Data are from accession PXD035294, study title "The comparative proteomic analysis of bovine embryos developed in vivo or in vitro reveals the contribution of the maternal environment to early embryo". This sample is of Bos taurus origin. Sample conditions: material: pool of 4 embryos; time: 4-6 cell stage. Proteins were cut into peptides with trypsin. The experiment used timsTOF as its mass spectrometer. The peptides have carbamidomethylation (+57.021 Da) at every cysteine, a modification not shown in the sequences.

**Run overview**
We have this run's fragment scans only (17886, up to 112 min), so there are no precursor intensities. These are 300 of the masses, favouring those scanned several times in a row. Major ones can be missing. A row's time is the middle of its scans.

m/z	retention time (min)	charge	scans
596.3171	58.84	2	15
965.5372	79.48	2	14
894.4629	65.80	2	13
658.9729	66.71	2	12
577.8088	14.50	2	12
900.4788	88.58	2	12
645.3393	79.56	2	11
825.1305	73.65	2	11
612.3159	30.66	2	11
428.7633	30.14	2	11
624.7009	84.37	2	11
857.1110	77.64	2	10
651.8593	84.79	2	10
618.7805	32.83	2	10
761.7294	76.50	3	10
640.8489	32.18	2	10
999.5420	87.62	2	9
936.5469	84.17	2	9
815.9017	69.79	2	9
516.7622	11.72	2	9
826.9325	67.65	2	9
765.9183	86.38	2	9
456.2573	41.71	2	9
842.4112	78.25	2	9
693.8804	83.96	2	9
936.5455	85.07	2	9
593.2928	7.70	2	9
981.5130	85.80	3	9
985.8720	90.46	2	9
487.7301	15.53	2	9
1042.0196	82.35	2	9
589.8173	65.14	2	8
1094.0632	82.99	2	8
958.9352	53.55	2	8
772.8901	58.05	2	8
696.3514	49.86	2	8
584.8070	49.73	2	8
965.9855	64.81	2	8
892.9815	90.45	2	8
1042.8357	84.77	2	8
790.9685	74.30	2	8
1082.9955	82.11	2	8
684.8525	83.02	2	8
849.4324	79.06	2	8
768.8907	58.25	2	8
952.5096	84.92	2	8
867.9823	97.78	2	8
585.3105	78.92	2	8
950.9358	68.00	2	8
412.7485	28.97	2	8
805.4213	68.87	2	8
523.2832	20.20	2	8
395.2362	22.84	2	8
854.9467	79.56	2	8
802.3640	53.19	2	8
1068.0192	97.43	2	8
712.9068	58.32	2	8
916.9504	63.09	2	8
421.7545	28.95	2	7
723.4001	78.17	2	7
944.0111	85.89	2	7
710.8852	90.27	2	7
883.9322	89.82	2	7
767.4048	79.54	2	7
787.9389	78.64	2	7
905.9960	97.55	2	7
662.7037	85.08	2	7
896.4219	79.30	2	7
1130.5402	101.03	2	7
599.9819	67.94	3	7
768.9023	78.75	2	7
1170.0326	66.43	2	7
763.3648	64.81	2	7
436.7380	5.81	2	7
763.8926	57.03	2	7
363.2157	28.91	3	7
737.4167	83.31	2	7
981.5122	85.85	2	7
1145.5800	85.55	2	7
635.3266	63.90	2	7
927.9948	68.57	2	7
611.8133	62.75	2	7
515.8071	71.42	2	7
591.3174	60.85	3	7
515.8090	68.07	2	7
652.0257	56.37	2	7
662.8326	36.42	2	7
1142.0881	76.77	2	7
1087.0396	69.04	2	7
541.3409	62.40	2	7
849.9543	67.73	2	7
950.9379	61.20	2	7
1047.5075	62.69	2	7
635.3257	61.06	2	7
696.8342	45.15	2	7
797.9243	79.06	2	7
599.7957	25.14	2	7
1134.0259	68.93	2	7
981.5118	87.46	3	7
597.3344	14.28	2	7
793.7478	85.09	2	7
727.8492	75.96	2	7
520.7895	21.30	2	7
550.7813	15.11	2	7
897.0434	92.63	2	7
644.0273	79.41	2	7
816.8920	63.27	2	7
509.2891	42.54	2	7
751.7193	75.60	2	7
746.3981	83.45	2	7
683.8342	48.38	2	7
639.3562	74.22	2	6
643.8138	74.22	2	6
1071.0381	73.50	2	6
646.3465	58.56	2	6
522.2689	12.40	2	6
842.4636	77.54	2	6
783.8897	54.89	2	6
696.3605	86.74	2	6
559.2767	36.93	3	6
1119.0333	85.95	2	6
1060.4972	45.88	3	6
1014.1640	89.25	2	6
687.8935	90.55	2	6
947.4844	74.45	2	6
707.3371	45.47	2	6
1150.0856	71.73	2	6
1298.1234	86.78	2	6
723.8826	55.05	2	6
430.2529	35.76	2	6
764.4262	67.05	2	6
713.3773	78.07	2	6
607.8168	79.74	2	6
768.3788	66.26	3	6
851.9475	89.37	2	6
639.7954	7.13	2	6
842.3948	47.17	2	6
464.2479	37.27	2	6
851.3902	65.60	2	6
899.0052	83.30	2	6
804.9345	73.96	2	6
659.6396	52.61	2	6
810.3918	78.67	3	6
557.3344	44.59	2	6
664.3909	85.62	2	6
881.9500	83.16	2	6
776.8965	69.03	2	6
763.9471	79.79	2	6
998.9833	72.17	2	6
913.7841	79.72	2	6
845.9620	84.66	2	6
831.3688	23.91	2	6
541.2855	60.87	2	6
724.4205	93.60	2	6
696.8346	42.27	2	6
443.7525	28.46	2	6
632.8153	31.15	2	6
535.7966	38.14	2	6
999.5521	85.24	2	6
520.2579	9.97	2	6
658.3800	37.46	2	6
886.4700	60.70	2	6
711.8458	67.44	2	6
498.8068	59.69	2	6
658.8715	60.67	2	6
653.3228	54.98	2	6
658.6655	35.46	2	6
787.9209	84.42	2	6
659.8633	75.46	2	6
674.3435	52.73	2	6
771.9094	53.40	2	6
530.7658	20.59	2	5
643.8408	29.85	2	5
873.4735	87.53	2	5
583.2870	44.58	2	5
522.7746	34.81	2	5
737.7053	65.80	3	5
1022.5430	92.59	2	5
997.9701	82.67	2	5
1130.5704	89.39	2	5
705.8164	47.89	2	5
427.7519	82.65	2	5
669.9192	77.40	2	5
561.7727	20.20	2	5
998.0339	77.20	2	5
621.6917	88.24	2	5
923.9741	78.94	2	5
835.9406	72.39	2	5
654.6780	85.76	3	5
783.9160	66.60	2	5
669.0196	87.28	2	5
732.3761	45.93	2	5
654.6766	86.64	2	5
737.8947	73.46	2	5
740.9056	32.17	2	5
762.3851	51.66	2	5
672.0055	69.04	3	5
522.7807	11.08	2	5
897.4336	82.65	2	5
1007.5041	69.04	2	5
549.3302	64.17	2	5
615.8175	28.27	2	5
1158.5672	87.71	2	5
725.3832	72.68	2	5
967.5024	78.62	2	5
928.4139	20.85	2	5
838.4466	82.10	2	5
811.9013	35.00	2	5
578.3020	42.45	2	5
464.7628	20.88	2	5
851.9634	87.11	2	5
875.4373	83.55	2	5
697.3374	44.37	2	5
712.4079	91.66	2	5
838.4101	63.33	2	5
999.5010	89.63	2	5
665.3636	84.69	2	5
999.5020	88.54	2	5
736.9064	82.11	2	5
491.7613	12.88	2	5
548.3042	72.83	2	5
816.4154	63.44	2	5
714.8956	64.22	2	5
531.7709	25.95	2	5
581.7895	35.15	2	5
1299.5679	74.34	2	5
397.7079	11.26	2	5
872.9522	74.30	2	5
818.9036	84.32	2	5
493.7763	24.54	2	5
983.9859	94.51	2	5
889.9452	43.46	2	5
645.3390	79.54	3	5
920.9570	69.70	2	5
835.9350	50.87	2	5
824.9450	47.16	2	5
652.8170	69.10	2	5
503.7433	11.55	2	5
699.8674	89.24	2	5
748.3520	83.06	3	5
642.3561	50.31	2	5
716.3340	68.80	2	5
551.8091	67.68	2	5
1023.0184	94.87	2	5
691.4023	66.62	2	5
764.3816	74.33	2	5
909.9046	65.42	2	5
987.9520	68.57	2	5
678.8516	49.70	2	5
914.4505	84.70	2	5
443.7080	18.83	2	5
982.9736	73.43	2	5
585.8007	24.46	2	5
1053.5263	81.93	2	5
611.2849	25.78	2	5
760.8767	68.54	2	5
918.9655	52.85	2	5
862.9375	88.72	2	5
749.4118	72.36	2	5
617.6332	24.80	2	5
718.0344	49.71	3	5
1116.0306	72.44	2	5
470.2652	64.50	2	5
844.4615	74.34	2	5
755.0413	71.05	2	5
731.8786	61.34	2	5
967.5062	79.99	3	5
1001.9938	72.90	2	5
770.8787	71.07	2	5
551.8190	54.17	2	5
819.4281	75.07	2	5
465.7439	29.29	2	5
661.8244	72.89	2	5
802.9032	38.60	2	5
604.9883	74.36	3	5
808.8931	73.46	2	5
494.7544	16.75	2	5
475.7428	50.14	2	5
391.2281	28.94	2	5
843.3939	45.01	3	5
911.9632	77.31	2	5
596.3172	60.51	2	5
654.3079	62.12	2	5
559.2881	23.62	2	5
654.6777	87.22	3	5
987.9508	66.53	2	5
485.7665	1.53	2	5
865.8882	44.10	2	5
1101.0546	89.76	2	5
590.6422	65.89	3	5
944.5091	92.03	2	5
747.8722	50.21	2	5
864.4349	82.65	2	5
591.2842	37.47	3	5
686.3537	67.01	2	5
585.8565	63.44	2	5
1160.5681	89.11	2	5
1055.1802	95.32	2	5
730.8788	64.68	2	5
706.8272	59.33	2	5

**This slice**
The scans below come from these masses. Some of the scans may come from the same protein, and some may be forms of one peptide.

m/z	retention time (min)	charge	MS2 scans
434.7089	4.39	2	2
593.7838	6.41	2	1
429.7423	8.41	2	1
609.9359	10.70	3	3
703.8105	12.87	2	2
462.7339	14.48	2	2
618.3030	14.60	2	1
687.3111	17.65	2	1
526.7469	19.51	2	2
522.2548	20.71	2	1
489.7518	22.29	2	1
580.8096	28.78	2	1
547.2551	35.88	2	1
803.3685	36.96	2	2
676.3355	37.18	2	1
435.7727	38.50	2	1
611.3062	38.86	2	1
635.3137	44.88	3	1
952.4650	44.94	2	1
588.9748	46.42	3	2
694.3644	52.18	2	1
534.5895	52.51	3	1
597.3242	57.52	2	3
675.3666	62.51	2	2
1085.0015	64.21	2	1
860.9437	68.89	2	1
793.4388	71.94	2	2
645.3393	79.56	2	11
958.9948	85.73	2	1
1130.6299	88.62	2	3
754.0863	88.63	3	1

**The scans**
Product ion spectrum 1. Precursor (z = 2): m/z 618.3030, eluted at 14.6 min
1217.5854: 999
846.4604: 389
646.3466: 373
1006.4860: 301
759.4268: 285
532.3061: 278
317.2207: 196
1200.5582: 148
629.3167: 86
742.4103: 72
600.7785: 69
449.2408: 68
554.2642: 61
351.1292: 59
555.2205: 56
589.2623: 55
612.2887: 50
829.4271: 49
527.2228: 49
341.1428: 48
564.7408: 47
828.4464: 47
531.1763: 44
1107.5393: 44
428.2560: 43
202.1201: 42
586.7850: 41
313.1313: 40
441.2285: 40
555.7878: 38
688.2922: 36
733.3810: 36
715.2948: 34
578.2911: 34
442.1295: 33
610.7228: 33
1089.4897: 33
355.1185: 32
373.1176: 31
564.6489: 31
Leading candidate: QTCSINSQGLK
Conf.: near certain
From: Poly(ADP-ribose) polymerase family member 12 (PARP12, E1B7S1)
Fragment annotation:
- y(8), 846.4604
- y(6), 646.3466
- y(9), 1006.4860
- y(7), 759.4268
- y(5), 532.3061
- y(3), 317.2207
- y(6)-NH3, 629.3167
- y(7)-NH3, 742.4103
- y(10)^2, 554.2642
- y(8)-NH3, 829.4271
- y(8)-H2O, 828.4464
- y(10), 1107.5393
- a(2), 202.1201
- b(10), 1089.4897
- b(3)-NH3, 373.1176

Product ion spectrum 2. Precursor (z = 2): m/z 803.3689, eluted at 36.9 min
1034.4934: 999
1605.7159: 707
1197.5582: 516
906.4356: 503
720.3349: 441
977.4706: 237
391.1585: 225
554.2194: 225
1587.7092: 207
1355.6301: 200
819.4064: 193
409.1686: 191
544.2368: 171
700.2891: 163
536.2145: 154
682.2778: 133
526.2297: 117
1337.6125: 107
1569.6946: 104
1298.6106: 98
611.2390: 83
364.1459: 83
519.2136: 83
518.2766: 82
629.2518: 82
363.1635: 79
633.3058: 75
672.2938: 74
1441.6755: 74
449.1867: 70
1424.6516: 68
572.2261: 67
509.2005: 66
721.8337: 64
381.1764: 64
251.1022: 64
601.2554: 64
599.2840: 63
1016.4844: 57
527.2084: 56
Leading candidate: YSGTYGASVSDEELK
Conf.: near certain
From: MICOS complex subunit MIC19 (CHCHD3, Q5E9D3)
Fragment annotation:
- y(10), 1034.4934
- precursor, 1605.7159
- y(11), 1197.5582
- y(8), 906.4356
- y(6), 720.3349
- y(9), 977.4706
- b(4)-H2O, 391.1585
- b(5)-H2O, 554.2194
- y(13), 1355.6301
- y(7), 819.4064
- b(4), 409.1686
- a(5), 544.2368
- b(7), 700.2891
- b(7)-H2O, 682.2778
- y(13)-H2O, 1337.6125
- y(12), 1298.6106
- b(6)-H2O, 611.2390
- y(4), 518.2766
- b(6), 629.2518
- y(5), 633.3058
- a(7), 672.2938
- y(14)-H2O, 1424.6516
- b(5), 572.2261
- y(14)^2, 721.8337
- a(4), 381.1764
- b(2), 251.1022
- a(6), 601.2554
- y(11)^2, 599.2840
- y(10)-H2O, 1016.4844

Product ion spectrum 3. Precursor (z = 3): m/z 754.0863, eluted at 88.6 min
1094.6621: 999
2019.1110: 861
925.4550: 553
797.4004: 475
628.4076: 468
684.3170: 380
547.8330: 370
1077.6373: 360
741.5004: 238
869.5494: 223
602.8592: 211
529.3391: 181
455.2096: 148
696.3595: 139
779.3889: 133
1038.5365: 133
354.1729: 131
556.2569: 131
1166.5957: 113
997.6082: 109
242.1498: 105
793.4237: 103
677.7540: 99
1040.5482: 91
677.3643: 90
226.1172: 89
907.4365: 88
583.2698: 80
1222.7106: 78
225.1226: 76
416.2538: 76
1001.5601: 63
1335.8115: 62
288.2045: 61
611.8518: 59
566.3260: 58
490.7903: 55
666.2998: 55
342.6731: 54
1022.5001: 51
Leading candidate: LQPEDITQIQPQQLVLQLR
Conf.: near certain
From: Integrin beta-1 (ITGB1, P53712)
Fragment annotation:
- y(9), 1094.6621
- y(17), 2019.1110
- b(8), 925.4550
- b(7), 797.4004
- y(5), 628.4076
- int(PEDITQ), 684.3170
- y(9)^2, 547.8330
- y(9)-NH3, 1077.6373
- y(6), 741.5004
- y(7), 869.5494
- y(4), 529.3391
- int(PEDI), 455.2096
- b(6), 696.3595
- b(7)-H2O, 779.3889
- b(9), 1038.5365
- int(QPQ), 354.1729
- int(PEDIT), 556.2569
- b(10), 1166.5957
- y(8), 997.6082
- b(2), 242.1498
- int(QP), 226.1172
- b(8)-H2O, 907.4365
- b(5), 583.2698
- y(10), 1222.7106
- b(2)-NH3, 225.1226
- y(3), 416.2538
- y(17)-NH3^2, 1001.5601
- y(11), 1335.8115
- y(2), 288.2045
- y(10)^2, 611.8518
- int(PQQLV), 566.3260
- y(8)-NH3^2, 490.7903

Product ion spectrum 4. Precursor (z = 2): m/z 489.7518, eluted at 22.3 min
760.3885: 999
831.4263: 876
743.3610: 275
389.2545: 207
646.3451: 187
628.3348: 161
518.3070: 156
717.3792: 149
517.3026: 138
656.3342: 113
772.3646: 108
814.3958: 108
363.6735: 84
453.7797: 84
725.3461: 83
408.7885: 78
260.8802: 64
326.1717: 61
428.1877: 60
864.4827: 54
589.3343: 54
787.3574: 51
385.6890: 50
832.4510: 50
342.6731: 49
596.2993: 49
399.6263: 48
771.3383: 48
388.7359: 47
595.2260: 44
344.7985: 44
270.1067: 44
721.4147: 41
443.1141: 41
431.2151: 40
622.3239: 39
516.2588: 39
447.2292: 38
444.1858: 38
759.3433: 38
Leading candidate: FANEQLTR
Conf.: near certain
From: MICOS complex subunit MIC19 (CHCHD3, Q5E9D3)
Fragment annotation:
- y(6), 760.3885
- y(7), 831.4263
- y(6)-NH3, 743.3610
- y(5), 646.3451
- y(5)-H2O, 628.3348
- y(4), 517.3026
- y(7)-NH3, 814.3958
- b(7)-NH3, 787.3574
- b(4)-H2O, 444.1858

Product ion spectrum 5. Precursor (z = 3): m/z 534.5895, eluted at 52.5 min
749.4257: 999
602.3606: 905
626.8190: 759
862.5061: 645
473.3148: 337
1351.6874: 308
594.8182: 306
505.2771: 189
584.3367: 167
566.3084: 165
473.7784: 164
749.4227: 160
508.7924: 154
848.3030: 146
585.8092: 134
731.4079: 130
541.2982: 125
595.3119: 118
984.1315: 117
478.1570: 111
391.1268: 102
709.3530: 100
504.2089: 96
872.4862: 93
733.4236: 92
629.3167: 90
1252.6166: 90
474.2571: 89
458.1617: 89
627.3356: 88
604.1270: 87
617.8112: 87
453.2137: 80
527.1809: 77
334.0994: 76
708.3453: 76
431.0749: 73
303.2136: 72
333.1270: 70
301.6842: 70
Leading candidate: EGYGDAM[+15.9949]LFEGLRK
Conf.: near certain
From: Protein-arginine deiminase (PADI6, A0AAA9TGP5)
Fragment annotation:
- y(6), 749.4257
- y(5), 602.3606
- y(11)^2, 626.8190
- y(7), 862.5061
- y(4), 473.3148
- y(12)-CH4SO, 1351.6874
- y(11)-CH4SO^2, 594.8182
- y(8)^2, 505.2771
- y(6)-H2O, 731.4079
- int(GDAM[+15.9949]), 391.1268
- y(11), 1252.6166
- y(11)-H2O^2, 617.8112
- y(12)^2, 708.3453
- y(2), 303.2136
- y(5)^2, 301.6842

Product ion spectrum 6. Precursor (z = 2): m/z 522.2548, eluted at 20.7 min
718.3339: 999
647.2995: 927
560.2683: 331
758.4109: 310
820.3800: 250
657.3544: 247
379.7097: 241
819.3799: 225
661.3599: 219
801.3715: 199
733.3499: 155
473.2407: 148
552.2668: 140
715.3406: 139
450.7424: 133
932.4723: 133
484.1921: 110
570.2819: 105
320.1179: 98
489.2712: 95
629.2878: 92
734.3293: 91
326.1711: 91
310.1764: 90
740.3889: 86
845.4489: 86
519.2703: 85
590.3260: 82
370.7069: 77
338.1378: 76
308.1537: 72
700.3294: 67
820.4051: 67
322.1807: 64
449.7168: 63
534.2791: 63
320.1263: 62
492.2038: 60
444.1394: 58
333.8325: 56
Leading candidate: [-17.0265]-QITASSYYK
Conf.: near certain
From: Lactadherin (MFGE8, Q95114)
Fragment annotation:
- y(6), 718.3339
- y(5), 647.2995
- y(4), 560.2683
- y(7), 819.3799
- y(7)-H2O, 801.3715
- y(3), 473.2407
- y(8), 932.4723
- y(5)-H2O, 629.2878
- b(7), 734.3293
- b(3), 326.1711
- y(2), 310.1764
- b(3)-H2O, 308.1537
- y(6)-H2O, 700.3294

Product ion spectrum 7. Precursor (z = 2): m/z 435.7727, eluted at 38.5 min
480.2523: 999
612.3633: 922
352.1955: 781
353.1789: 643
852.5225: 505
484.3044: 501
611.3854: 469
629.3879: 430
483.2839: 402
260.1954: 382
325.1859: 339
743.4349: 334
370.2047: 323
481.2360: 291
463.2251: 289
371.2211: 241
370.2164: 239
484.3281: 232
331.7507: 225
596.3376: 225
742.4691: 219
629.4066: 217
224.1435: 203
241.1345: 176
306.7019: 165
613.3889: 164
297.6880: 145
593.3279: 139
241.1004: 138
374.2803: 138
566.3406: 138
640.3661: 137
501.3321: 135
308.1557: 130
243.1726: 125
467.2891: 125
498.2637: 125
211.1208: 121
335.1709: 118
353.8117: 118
Leading candidate: QLQQLLK
Conf.: likely
Fragment annotation:
- b(4)-H2O, 480.2523
- y(5)-NH3, 612.3633
- b(3)-H2O, 352.1955
- b(3)-NH3, 353.1789
- y(4)-NH3, 484.3044
- y(2), 260.1954
- b(3), 370.2047
- b(4)-NH3, 481.2360
- y(6), 742.4691
- y(5), 629.4066
- b(2)-H2O, 224.1435
- b(5)-H2O, 593.3279
- y(4), 501.3321
- y(2)-NH3, 243.1726
- b(4), 498.2637

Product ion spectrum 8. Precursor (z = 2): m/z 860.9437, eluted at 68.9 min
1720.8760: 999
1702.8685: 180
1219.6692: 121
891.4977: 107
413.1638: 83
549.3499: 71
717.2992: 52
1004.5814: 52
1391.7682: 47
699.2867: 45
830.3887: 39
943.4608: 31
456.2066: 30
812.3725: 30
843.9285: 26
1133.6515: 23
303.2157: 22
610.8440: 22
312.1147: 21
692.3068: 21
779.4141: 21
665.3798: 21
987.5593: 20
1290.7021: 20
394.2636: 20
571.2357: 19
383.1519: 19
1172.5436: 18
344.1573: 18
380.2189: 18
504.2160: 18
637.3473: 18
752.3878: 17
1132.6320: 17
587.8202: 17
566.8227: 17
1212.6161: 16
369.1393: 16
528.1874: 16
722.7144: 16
Leading candidate: EAETASQLLNDFVRK
Conf.: near certain
From: DNA repair protein RAD50 (RAD50, G3X6W2)
Fragment annotation:
- precursor, 1720.8760
- y(10), 1219.6692
- y(7), 891.4977
- b(4)-H2O, 413.1638
- y(4), 549.3499
- b(7), 717.2992
- y(8), 1004.5814
- y(12), 1391.7682
- b(7)-H2O, 699.2867
- b(8), 830.3887
- b(9), 943.4608
- b(8)-H2O, 812.3725
- y(2), 303.2157
- b(3)-H2O, 312.1147
- y(8)-NH3, 987.5593
- y(11), 1290.7021
- b(6)-H2O, 571.2357
- b(11), 1172.5436
- y(11)-NH3^2, 637.3473
- y(13)-NH3^2, 752.3878
- y(9), 1132.6320
- y(9)^2, 566.8227

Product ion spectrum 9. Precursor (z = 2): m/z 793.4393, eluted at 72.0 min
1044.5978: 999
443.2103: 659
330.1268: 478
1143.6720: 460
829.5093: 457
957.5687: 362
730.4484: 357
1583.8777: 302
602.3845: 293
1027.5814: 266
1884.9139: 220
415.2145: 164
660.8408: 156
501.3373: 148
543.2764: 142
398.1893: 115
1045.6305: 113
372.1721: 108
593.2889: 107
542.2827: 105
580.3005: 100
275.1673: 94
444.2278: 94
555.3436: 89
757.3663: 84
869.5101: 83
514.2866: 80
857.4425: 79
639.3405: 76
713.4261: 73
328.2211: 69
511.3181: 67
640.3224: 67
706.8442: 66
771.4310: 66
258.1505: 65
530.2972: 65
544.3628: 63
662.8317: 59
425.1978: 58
Leading candidate: AEELVSQVQTLIQK
Conf.: near certain
From: Phospholipase B1, membrane-associated (PLB1, A0A3Q1LV96)
Fragment annotation:
- y(9), 1044.5978
- b(4), 443.2103
- b(3), 330.1268
- y(10), 1143.6720
- y(7), 829.5093
- y(8), 957.5687
- y(6), 730.4484
- y(5), 602.3845
- y(9)-NH3, 1027.5814
- a(4), 415.2145
- y(4), 501.3373
- int(EEL), 372.1721
- b(5), 542.2827
- y(2), 275.1673
- b(7), 757.3663
- y(9)-NH3^2, 514.2866
- y(6)-NH3, 713.4261
- int(TLI), 328.2211
- b(4)-H2O, 425.1978

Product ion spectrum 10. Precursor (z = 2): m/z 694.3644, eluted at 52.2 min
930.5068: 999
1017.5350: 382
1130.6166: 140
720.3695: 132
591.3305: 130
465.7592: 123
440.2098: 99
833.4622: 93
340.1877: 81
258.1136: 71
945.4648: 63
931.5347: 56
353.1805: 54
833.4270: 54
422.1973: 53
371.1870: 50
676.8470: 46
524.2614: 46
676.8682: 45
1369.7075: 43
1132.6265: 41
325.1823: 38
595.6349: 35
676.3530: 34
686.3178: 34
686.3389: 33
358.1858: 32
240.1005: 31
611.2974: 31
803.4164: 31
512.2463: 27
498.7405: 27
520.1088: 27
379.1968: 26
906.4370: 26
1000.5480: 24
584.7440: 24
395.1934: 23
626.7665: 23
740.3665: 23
Leading candidate: EQLSPLETTLEK
Conf.: near certain
From: DNA repair protein RAD50 (RAD50, G3X6W2)
Fragment annotation:
- y(8), 930.5068
- y(9), 1017.5350
- y(10), 1130.6166
- y(6), 720.3695
- y(5), 591.3305
- y(8)^2, 465.7592
- b(4)-H2O, 440.2098
- y(7), 833.4622
- b(3)-H2O, 353.1805
- b(3), 371.1870
- b(2)-H2O, 240.1005

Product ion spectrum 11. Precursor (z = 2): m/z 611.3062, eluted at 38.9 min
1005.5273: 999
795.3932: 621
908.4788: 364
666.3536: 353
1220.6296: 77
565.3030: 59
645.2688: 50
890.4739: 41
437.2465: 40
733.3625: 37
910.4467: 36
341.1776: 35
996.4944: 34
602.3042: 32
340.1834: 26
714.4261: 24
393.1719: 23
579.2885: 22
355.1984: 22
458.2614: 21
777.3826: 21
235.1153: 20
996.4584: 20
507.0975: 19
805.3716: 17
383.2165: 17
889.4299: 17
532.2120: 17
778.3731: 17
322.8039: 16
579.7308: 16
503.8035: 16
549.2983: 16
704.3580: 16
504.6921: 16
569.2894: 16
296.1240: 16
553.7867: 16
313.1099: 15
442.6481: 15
Leading candidate: DTPLETQYVR
Conf.: near certain
From: Lactadherin (MFGE8, Q95114)
Fragment annotation:
- y(8), 1005.5273
- y(6), 795.3932
- y(7), 908.4788
- y(5), 666.3536
- y(4), 565.3030
- y(7)-H2O, 890.4739
- y(3), 437.2465
- precursor-H2O^2, 602.3042
- int(PLE), 340.1834
- int(TQY), 393.1719
- y(6)-H2O, 777.3826
- y(6)-NH3, 778.3731
- int(PLETQ), 569.2894
- b(3)-H2O, 296.1240
- y(9)^2, 553.7867

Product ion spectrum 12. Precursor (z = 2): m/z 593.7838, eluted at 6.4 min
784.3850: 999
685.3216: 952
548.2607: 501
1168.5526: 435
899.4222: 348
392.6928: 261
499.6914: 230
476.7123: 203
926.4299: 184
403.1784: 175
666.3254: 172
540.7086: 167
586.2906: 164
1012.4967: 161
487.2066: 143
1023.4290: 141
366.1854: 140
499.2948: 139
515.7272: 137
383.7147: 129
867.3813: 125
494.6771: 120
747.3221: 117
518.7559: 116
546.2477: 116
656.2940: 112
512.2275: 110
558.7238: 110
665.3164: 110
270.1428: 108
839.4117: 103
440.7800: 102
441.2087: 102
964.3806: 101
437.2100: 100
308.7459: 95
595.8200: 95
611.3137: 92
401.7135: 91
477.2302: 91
Leading candidate: SSLDVHAESNK
Conf.: near certain
From: WD repeat-containing protein 76 (WDR76, G3MZF6)
Fragment annotation:
- y(7), 784.3850
- y(6), 685.3216
- y(5), 548.2607
- y(8), 899.4222
- y(7)^2, 392.6928
- b(9), 926.4299
- b(4), 403.1784
- y(9), 1012.4967
- b(10)-NH3, 1023.4290
- b(10)-NH3^2, 512.2275
- b(3)-H2O, 270.1428
- y(8)-H2O^2, 441.2087
- int(VHAE), 437.2100
- y(4), 477.2302

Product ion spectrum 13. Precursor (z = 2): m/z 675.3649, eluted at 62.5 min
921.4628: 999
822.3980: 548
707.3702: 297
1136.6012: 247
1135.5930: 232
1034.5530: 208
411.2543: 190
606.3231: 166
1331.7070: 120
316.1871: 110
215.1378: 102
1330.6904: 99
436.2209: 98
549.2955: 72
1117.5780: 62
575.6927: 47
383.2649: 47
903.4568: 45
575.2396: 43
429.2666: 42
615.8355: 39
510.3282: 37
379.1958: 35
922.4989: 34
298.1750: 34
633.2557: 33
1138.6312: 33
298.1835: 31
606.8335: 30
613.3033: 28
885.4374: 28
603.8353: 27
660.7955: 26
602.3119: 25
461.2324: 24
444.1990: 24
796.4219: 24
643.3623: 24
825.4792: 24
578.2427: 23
Leading candidate: TLTIVDTGIGMTK
Conf.: toss-up
Runners-up: TLTLVDTGIGMTK, toss-up
The I/L forms fit the peaks equally well.
From: Heat shock protein HSP 90-alpha (HSP90AA1, Q76LV2) (or a close relative)
Fragment annotation for the leading candidate:
- y(9), 921.4628
- y(8), 822.3980
- y(7), 707.3702
- y(11) isotope, 1136.6012
- y(11), 1135.5930
- y(10), 1034.5530
- b(4)-H2O, 411.2543
- y(6), 606.3231
- b(3), 316.1871
- b(2), 215.1378
- y(4), 436.2209
- y(5), 549.2955
- y(11)-H2O, 1117.5780
- y(9)-H2O, 903.4568
- b(4), 429.2666
- y(12)-H2O^2, 615.8355
- b(5)-H2O, 510.3282
- y(3), 379.1958
- b(3)-H2O, 298.1750
- y(9)^2, 461.2324
- b(6), 643.3623

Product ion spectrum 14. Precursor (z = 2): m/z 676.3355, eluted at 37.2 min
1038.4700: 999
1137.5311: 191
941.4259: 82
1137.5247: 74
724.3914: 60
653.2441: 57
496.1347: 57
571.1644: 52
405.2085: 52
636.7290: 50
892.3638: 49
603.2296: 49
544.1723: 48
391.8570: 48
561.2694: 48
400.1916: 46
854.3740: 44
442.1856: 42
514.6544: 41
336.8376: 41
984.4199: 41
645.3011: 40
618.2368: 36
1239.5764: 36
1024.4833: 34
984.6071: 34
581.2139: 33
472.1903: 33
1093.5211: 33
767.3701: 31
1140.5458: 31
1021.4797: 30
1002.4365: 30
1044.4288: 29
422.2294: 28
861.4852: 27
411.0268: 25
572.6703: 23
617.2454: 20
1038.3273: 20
Leading candidate: ITVPSSSEEFQK
Conf.: very likely
From: Poly(ADP-ribose) polymerase family member 12 (PARP12, E1B7S1)
Fragment annotation:
- y(9), 1038.4700
- y(10), 1137.5311
- y(8), 941.4259
- y(3)-NH3, 405.2085
- y(7), 854.3740
- y(6), 767.3701

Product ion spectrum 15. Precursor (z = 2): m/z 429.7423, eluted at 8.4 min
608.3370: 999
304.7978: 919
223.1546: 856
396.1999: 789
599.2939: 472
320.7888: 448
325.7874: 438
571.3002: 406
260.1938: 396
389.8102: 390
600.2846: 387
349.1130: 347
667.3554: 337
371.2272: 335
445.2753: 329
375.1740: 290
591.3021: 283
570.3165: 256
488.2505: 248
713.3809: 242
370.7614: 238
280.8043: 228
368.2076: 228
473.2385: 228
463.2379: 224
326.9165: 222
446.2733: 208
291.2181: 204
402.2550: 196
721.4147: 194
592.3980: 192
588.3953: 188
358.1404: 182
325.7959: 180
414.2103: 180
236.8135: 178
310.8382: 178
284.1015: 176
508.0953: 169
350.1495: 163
Leading candidate: HLYGQLK
Conf.: very likely
From: DnaJ homolog subfamily C member 10 (DNAJC10, F1N151)
Fragment annotation:
- y(5), 608.3370
- a(2), 223.1546
- b(3)-H2O, 396.1999
- b(5), 599.2939
- y(2), 260.1938
- y(3)-NH3, 371.2272
- y(4), 445.2753
- y(5)-NH3, 591.3021
- y(6), 721.4147
- b(3), 414.2103

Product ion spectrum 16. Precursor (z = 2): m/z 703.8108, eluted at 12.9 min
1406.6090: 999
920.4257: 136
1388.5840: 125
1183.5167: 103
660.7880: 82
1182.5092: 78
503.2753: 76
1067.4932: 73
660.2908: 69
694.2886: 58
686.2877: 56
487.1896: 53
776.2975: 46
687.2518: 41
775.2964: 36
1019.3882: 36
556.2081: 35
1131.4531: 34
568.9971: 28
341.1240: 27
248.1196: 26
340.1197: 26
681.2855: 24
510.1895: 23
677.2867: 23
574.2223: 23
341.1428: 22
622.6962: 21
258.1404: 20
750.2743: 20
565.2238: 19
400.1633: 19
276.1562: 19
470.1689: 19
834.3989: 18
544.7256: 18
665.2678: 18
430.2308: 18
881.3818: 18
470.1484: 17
Leading candidate: SHDFSNSENLEK
Conf.: near certain
From: Poly(ADP-ribose) polymerase family member 12 (PARP12, E1B7S1)
Fragment annotation:
- precursor, 1406.6090
- y(8), 920.4257
- y(10) isotope, 1183.5167
- y(11)^2 isotope, 660.7880
- y(10), 1182.5092
- y(4), 503.2753
- y(9), 1067.4932
- y(11)^2, 660.2908
- b(4), 487.1896
- b(7), 775.2964
- b(5)-H2O, 556.2081
- b(10), 1131.4531
- b(3), 340.1197
- b(5), 574.2223
- y(2)-H2O, 258.1404
- y(2), 276.1562

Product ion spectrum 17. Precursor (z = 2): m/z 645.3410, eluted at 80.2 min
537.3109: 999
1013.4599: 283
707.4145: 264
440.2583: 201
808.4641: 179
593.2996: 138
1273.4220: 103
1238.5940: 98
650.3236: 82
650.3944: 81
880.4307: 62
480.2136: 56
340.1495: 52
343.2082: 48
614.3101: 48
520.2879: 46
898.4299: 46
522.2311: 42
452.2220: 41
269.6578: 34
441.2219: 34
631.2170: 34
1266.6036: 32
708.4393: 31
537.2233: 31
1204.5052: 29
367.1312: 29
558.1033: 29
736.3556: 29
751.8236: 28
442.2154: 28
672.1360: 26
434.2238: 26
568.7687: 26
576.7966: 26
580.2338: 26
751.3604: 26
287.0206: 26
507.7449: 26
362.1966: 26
Leading candidate: none found
A peptide near this m/z would explain some peaks: DNHLLGTFDLTGIPPAPR/3 at m/z 645.34, with y(3) 343.2082, y(4) 440.2583, y(5) 537.3109, b(6) 650.3236, y(6) 650.3944, y(8) 808.4641

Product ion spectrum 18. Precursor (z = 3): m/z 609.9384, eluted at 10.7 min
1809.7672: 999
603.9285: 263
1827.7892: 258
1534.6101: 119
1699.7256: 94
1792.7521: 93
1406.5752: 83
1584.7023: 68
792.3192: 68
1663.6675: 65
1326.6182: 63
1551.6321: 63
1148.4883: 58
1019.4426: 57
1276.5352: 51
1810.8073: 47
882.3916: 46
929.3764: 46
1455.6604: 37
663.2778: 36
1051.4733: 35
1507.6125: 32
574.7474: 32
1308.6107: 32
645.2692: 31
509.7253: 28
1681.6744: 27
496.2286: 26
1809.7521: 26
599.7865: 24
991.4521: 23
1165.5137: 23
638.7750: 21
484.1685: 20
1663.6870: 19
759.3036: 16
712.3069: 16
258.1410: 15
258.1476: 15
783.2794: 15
Leading candidate: QDEEQRLHEEEEEK
Conf.: near certain
From: Calreticulin (CALR, P52193)
Fragment annotation:
- precursor-H2O^3, 603.9285
- precursor, 1827.7892
- y(13), 1699.7256
- b(11)-NH3, 1406.5752
- y(12), 1584.7023
- y(6), 792.3192
- b(13)-H2O, 1663.6675
- y(10), 1326.6182
- b(9)-NH3, 1148.4883
- b(8)-NH3, 1019.4426
- b(10)-H2O, 1276.5352
- b(7)-NH3, 882.3916
- y(7), 929.3764
- y(11), 1455.6604
- y(5), 663.2778
- b(9)-NH3^2, 574.7474
- y(10)-H2O, 1308.6107
- y(5)-H2O, 645.2692
- b(13), 1681.6744
- y(9)^2, 599.7865
- b(9), 1165.5137
- b(10)-H2O^2, 638.7750
- b(4)-H2O, 484.1685
- b(11)^2, 712.3069
- y(2)-H2O, 258.1410

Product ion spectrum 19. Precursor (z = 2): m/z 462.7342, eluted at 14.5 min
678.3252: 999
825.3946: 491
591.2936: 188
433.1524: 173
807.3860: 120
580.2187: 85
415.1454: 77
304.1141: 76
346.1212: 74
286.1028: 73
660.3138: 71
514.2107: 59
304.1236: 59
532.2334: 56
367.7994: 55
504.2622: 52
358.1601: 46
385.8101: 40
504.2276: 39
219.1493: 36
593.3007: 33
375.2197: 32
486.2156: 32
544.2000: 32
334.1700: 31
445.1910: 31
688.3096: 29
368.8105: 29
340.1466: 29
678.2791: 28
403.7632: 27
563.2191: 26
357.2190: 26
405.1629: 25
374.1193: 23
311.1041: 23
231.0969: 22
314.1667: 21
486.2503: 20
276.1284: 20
Leading candidate: VFSSEEVK
Conf.: near certain
From: Protein-arginine deiminase (PADI6, A0AAA9TGP5)
Fragment annotation:
- y(6), 678.3252
- y(7), 825.3946
- y(5), 591.2936
- int(SSEE), 433.1524
- y(7)-H2O, 807.3860
- int(SSE), 304.1141
- int(SEE), 346.1212
- int(SSE-H2O), 286.1028
- y(6)-H2O, 660.3138
- b(5)-H2O, 532.2334
- y(4), 504.2622
- int(EEV), 358.1601
- a(2), 219.1493
- y(3), 375.2197
- b(3), 334.1700
- int(SEEV), 445.1910
- int(EEV-H2O), 340.1466
- y(4)-H2O, 486.2503

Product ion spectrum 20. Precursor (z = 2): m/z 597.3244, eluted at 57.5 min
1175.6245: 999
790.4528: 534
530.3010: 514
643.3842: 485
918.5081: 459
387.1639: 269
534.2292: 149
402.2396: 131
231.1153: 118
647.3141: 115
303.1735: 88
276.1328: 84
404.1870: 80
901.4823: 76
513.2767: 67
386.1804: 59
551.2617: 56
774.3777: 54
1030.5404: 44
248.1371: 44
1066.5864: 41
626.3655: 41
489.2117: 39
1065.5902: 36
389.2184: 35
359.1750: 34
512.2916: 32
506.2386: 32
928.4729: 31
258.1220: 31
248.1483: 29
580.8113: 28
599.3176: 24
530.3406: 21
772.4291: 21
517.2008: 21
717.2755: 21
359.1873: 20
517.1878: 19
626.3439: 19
Leading candidate: QFQFIQVAGR
Conf.: near certain
From: Lactadherin (MFGE8, Q95114)
Fragment annotation:
- y(7), 790.4528
- y(5), 530.3010
- y(6), 643.3842
- y(8), 918.5081
- b(3)-NH3, 387.1639
- b(4)-NH3, 534.2292
- y(4), 402.2396
- b(5)-NH3, 647.3141
- y(3), 303.1735
- b(2), 276.1328
- b(3), 404.1870
- y(8)-NH3, 901.4823
- y(5)-NH3, 513.2767
- b(3)-H2O, 386.1804
- b(4), 551.2617
- b(6)-H2O, 774.3777
- a(2), 248.1371
- y(9) isotope, 1066.5864
- y(6)-NH3, 626.3655
- y(9), 1065.5902
- int(QFI), 389.2184
- b(2)-H2O, 258.1220

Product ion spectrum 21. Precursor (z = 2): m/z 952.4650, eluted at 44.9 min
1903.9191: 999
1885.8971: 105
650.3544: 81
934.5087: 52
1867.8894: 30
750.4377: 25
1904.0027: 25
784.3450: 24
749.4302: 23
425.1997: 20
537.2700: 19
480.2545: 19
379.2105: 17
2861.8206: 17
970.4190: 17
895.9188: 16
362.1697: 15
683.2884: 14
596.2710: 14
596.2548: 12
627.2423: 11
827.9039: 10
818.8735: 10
Leading candidate: LHQTGIVNAWTSGNYDK
Conf.: near certain
From: Lactadherin (MFGE8, Q95114)
Fragment annotation:
- precursor, 1903.9191
- b(6), 650.3544
- b(9), 934.5087
- y(7), 784.3450
- b(7), 749.4302
- y(3), 425.1997
- b(5), 537.2700
- b(4), 480.2545
- b(3), 379.2105
- y(8), 970.4190
- y(16)^2, 895.9188
- y(6), 683.2884
- y(5), 596.2710
- y(15)-NH3^2, 818.8735

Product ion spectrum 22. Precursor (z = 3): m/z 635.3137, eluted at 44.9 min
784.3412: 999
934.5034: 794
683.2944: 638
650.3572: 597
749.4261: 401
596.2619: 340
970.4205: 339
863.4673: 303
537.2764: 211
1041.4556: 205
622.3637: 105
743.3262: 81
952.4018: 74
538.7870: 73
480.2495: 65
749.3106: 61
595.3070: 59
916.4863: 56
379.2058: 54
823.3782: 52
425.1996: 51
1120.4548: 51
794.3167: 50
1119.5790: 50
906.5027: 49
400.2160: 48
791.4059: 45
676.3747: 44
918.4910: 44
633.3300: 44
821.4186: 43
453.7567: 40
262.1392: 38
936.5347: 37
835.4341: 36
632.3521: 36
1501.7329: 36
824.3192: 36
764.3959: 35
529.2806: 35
Same neutral mass as scan 21, in a different charge state and at about the same time. The peaks in common include that scan's b(6), b(7), b(9), y(3), y(5), y(6), y(7) and y(8).
Leading candidate: LHQTGIVNAWTSGNYDK
Conf.: near certain
From: Lactadherin (MFGE8, Q95114)
Fragment annotation:
- y(7), 784.3412
- b(9), 934.5034
- y(6), 683.2944
- b(6), 650.3572
- b(7), 749.4261
- y(5), 596.2619
- y(8), 970.4205
- b(8), 863.4673
- b(5), 537.2764
- y(9), 1041.4556
- a(6), 622.3637
- y(8)-H2O, 952.4018
- b(4), 480.2495
- b(9)-H2O, 916.4863
- b(3), 379.2058
- y(3), 425.1996
- a(9), 906.5027
- int(QTGI), 400.2160
- b(6)-NH3, 633.3300
- y(2), 262.1392
- b(6)-H2O, 632.3521

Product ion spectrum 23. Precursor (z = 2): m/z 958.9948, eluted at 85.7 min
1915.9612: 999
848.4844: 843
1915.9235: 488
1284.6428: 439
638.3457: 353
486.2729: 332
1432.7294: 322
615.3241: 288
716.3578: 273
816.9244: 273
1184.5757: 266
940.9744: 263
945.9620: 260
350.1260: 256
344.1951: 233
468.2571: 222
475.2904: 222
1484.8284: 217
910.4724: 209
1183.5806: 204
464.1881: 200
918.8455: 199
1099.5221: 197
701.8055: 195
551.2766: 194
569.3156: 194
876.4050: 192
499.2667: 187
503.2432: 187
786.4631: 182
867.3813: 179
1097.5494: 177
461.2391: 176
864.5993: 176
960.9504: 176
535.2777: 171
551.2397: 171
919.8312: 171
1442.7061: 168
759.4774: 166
Leading candidate: VWSLFTSTM[+15.9949]PLYSIQK
Conf.: very likely
From: Poly(ADP-ribose) polymerase family member 12 (PARP12, E1B7S1)
Fragment annotation:
- y(7), 848.4844
- y(11), 1284.6428
- y(5), 638.3457
- b(4), 486.2729
- b(5)-H2O, 615.3241
- y(12)^2, 716.3578
- y(10) isotope, 1184.5757
- b(4)-H2O, 468.2571
- y(4), 475.2904
- y(10), 1183.5806
- int(PLYS), 461.2391
- b(12), 1442.7061

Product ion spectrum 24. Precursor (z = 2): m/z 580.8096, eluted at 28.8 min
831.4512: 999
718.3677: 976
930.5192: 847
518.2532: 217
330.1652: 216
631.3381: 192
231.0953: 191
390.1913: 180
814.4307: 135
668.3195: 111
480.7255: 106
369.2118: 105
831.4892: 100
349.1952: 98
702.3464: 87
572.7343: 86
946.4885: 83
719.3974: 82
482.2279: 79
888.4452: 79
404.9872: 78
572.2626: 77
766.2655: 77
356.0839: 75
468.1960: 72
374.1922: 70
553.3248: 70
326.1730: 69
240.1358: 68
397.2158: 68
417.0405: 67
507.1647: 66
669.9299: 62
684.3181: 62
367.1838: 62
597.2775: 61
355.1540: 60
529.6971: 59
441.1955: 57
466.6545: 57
Leading candidate: TEVISLQNEK
Conf.: near certain
From: DNA repair protein RAD50 (RAD50, G3X6W2)
Fragment annotation:
- y(7), 831.4512
- y(6), 718.3677
- y(8), 930.5192
- y(4), 518.2532
- b(3), 330.1652
- y(5), 631.3381
- b(2), 231.0953
- y(3), 390.1913
- y(7)-NH3, 814.4307

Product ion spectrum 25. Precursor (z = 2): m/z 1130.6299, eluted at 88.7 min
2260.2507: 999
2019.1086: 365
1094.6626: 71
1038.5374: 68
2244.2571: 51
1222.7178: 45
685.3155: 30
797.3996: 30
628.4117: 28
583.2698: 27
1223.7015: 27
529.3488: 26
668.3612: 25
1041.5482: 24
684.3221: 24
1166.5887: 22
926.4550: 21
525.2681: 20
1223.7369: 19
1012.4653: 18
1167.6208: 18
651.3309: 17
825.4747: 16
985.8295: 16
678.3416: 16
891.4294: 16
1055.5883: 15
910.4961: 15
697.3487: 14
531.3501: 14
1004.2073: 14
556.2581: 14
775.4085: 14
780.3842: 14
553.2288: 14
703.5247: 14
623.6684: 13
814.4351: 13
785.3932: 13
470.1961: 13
The same neutral mass as scan 3, at another charge and at about the same time. Shared peaks include that scan's b(7), b(9), b(10), y(4), y(5), y(9), y(10) and y(17).
Leading candidate: LQPEDITQIQPQQLVLQLR
Conf.: very likely
From: Integrin beta-1 (ITGB1, P53712)
Fragment annotation:
- precursor, 2260.2507
- y(17), 2019.1086
- y(9), 1094.6626
- b(9), 1038.5374
- y(10), 1222.7178
- b(7), 797.3996
- y(5), 628.4117
- b(5), 583.2698
- y(4), 529.3488
- b(10), 1166.5887
- b(6)-H2O, 678.3416
- int(PEDIT), 556.2581

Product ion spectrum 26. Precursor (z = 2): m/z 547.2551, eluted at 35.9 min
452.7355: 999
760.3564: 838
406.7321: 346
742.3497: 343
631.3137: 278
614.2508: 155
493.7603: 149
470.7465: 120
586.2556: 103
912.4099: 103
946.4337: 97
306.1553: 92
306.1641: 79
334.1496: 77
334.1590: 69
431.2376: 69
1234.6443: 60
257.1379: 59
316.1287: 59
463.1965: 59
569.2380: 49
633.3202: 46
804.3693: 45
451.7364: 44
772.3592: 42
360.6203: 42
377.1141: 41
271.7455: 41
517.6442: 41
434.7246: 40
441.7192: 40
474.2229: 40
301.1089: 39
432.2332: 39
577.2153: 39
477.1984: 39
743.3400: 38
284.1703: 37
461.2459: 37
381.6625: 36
Leading candidate: FWEAEFHK
Conf.: near certain
From: Cysteine--tRNA ligase, cytoplasmic (CARS1, A0AAF6DLF4)
Fragment annotation:
- y(6), 760.3564
- y(6)-H2O, 742.3497
- y(5), 631.3137
- y(7), 946.4337
- a(2), 306.1641
- b(2), 334.1590
- y(3), 431.2376
- b(3), 463.1965
- int(EAEF), 477.1984
- y(6)-NH3, 743.3400
- y(2), 284.1703

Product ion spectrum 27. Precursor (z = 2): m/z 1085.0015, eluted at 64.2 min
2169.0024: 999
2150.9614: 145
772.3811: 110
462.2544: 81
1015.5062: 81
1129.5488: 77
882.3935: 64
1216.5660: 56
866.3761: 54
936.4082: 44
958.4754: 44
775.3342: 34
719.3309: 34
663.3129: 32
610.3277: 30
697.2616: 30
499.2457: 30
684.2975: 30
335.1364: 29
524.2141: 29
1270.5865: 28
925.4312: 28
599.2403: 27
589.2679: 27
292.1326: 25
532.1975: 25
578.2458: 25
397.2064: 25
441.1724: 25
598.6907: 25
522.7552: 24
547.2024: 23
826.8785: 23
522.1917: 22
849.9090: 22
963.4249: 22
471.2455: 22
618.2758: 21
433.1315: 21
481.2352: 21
Leading candidate: IVDNGYGYASNGSVYFDTVK
Conf.: very likely
From: Cysteine--tRNA ligase, cytoplasmic (CARS1, A0AAF6DLF4)
Fragment annotation:
- precursor, 2169.0024
- y(6), 772.3811
- y(4), 462.2544
- y(9), 1015.5062
- y(10), 1129.5488
- b(8), 882.3935
- y(11), 1216.5660
- b(9)-NH3, 936.4082
- y(8), 958.4754
- b(7), 719.3309
- b(5), 499.2457
- y(12)-NH3, 1270.5865
- int(GYGY), 441.1724
- y(15)-H2O^2, 826.8785
- b(5)-H2O, 481.2352

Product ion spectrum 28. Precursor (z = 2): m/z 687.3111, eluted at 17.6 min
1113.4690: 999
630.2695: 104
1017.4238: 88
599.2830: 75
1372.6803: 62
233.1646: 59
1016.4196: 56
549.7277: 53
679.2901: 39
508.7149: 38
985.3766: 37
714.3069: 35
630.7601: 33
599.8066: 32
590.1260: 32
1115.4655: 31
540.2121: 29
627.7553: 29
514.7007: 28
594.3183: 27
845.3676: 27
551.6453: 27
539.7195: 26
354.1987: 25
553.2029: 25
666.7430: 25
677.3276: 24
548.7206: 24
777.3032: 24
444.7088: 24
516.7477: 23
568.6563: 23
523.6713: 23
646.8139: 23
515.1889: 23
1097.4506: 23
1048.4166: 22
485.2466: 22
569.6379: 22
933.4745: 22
Leading candidate: IFPGNMDNNSHK
Conf.: near certain
From: Lactadherin (MFGE8, Q95114)
Fragment annotation:
- y(10), 1113.4690
- y(5), 599.2830
- a(2), 233.1646
- y(9), 1016.4196
- y(9)^2, 508.7149
- y(6), 714.3069
- y(7), 845.3676
- y(10)-NH3^2, 548.7206
- int(PGNMD), 515.1889
- y(4), 485.2466

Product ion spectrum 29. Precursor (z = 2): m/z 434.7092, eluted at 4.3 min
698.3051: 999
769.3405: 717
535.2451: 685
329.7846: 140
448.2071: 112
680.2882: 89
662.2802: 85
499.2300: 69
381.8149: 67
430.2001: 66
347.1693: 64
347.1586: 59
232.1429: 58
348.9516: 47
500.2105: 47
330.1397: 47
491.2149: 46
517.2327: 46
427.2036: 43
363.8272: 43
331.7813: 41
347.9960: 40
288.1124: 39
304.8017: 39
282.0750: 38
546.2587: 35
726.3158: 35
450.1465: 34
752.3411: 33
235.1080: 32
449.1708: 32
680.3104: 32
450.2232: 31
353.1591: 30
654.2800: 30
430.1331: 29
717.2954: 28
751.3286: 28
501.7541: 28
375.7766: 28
Leading candidate: VAYSTDGR
Conf.: near certain
From: Lactadherin (MFGE8, Q95114)
Fragment annotation:
- y(6), 698.3051
- y(7), 769.3405
- y(5), 535.2451
- y(4), 448.2071
- y(4)-H2O, 430.2001
- y(3), 347.1693
- y(2), 232.1429
- y(3)-NH3, 330.1397
- y(5)-H2O, 517.2327
- int(AY), 235.1080
- y(6)-H2O, 680.3104
- y(7)-H2O, 751.3286

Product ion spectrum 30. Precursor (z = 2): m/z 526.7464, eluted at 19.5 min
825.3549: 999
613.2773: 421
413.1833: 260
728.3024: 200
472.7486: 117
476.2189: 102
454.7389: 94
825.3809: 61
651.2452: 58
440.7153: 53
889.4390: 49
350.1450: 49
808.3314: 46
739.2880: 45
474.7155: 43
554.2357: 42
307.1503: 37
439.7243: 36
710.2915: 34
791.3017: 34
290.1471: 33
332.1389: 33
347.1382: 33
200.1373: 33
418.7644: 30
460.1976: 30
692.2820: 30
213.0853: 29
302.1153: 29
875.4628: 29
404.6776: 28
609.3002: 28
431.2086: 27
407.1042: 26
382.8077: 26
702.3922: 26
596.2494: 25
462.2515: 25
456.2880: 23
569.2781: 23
Leading candidate: NIPDHWDR
Conf.: near certain
From: Poly(ADP-ribose) polymerase family member 12 (PARP12, E1B7S1)
Fragment annotation:
- y(6), 825.3549
- y(4), 613.2773
- y(6)^2, 413.1833
- y(5), 728.3024
- y(3), 476.2189
- int(PDHWD), 651.2452
- int(PDH), 350.1450
- y(6)-NH3, 808.3314
- y(5)-H2O, 710.2915
- y(2), 290.1471
- a(2), 200.1373
- int(PD), 213.0853
- y(4)-NH3, 596.2494

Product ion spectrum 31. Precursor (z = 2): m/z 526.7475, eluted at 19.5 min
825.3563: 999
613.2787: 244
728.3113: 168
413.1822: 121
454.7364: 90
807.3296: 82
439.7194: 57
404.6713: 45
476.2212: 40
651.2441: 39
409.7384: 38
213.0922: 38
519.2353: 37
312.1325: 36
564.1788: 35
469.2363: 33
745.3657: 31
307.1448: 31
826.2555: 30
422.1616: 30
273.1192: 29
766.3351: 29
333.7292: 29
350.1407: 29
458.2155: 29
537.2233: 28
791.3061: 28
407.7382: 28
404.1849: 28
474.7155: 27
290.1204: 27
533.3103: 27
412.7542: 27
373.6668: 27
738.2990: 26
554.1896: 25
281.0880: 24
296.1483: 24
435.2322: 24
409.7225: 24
The same precursor as scan 30 and at about the same time. The peaks in common include that scan's y(3), y(4), y(5), y(6) and y(6)^2.
Leading candidate: NIPDHWDR
Conf.: near certain
From: Poly(ADP-ribose) polymerase family member 12 (PARP12, E1B7S1)
Fragment annotation:
- y(6), 825.3563
- y(4), 613.2787
- y(5), 728.3113
- y(6)^2, 413.1822
- y(6)-NH3^2, 404.6713
- y(3), 476.2212
- int(PDHWD), 651.2441
- y(4)^2, 307.1448
- y(2)-NH3, 273.1192
- int(PDH), 350.1407
- y(3)-H2O, 458.2155
- b(6)-NH3^2, 373.6668

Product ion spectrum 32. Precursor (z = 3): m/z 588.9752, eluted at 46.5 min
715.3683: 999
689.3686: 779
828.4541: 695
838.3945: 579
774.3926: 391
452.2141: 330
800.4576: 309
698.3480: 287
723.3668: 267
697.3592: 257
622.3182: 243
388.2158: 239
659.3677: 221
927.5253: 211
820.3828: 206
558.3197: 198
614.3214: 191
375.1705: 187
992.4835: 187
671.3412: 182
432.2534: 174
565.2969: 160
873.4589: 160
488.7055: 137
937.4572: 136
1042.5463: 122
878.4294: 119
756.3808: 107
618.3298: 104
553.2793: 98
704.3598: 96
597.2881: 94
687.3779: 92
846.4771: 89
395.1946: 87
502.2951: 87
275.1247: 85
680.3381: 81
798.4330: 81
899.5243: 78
Leading candidate: QDRTLTIVDTGIGM[+15.9949]TK
Conf.: near certain
From: Heat shock protein HSP 90-alpha (HSP90AA1, Q76LV2)
Fragment annotation:
- b(6), 715.3683
- b(7), 828.4541
- y(8), 838.3945
- y(8)-CH4SO, 774.3926
- y(4), 452.2141
- a(7), 800.4576
- b(6)-NH3, 698.3480
- y(7), 723.3668
- b(6)-H2O, 697.3592
- y(6), 622.3182
- y(4)-CH4SO, 388.2158
- y(7)-CH4SO, 659.3677
- b(8), 927.5253
- y(8)-H2O, 820.3828
- y(6)-CH4SO, 558.3197
- b(5), 614.3214
- y(5), 565.2969
- y(9)-CH4SO, 873.4589
- y(9), 937.4572
- b(9), 1042.5463
- a(6), 687.3779
- y(3), 395.1946
- a(8), 899.5243

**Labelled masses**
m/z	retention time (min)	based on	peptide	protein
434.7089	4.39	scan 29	VAYSTDGR	MFGE8
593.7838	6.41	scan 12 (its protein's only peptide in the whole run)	SSLDVHAESNK	WDR76 (rests on one peptide)
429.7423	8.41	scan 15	HLYGQLK	DNAJC10
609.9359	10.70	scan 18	QDEEQRLHEEEEEK	CALR
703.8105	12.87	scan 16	SHDFSNSENLEK	PARP12
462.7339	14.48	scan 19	VFSSEEVK	PADI6
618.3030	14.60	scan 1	QTCSINSQGLK	PARP12
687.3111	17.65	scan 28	IFPGNMDNNSHK	MFGE8
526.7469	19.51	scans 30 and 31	NIPDHWDR	PARP12
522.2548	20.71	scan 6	[-17.0265]-QITASSYYK	MFGE8
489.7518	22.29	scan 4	FANEQLTR	CHCHD3
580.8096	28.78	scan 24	TEVISLQNEK	RAD50
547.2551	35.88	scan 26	FWEAEFHK	CARS1
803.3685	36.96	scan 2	YSGTYGASVSDEELK	CHCHD3
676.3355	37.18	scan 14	ITVPSSSEEFQK	PARP12
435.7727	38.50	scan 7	QLQQLLK (uncertain)	-
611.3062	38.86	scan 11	DTPLETQYVR	MFGE8
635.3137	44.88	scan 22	LHQTGIVNAWTSGNYDK	MFGE8
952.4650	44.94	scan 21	LHQTGIVNAWTSGNYDK	MFGE8
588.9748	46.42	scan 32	QDRTLTIVDTGIGM[+15.9949]TK	HSP90AA1
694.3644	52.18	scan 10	EQLSPLETTLEK	RAD50
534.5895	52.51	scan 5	EGYGDAM[+15.9949]LFEGLRK	PADI6
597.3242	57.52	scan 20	QFQFIQVAGR	MFGE8
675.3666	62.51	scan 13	TLTIVDTGIGMTK (I or L uncertain)	HSP90AA1 (or a close relative)
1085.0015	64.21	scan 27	IVDNGYGYASNGSVYFDTVK	CARS1
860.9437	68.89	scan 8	EAETASQLLNDFVRK	RAD50
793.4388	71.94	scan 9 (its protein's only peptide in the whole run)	AEELVSQVQTLIQK	PLB1 (rests on one peptide)
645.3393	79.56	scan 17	unlabelled	-
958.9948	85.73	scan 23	VWSLFTSTM[+15.9949]PLYSIQK	PARP12
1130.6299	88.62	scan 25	LQPEDITQIQPQQLVLQLR	ITGB1
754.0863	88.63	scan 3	LQPEDITQIQPQQLVLQLR	ITGB1

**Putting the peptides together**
- Scans 1, 14, 16, 23, 30 and 31: 5 peptides of Poly(ADP-ribose) polymerase family member 12 (PARP12, E1B7S1). These scans cover residues 199-210, 473-491 and 502-529 of its 702 residues.
- Scans 2 and 4: 2 peptides of MICOS complex subunit MIC19 (CHCHD3, Q5E9D3). These scans cover residues 49-63 and 97-104 of its 227 residues.
- Scans 5 and 19: 2 peptides of Protein-arginine deiminase (PADI6, A0AAA9TGP5). These scans cover residues 170-177 and 514-527 of its 688 residues.
- Scans 6, 11, 20, 21, 22, 28 and 29: 6 peptides of Lactadherin (MFGE8, Q95114). These scans cover residues 147-163, 199-216, 237-246, 285-293 and 383-394 of its 427 residues.
- Scans 8, 10 and 24: 3 peptides of DNA repair protein RAD50 (RAD50, G3X6W2). These scans cover residues 407-421, 502-511 and 910-921 of its 1312 residues.
- Scans 13 and 32: 2 peptides of Heat shock protein HSP 90-alpha (HSP90AA1, Q76LV2). These scans cover residues 85-100 of its 733 residues. 1 of the peptides could also come from a close relative.
- Scans 26 and 27: 2 peptides of Cysteine--tRNA ligase, cytoplasmic (CARS1, A0AAF6DLF4). These scans cover residues 313-320 and 350-369 of its 843 residues.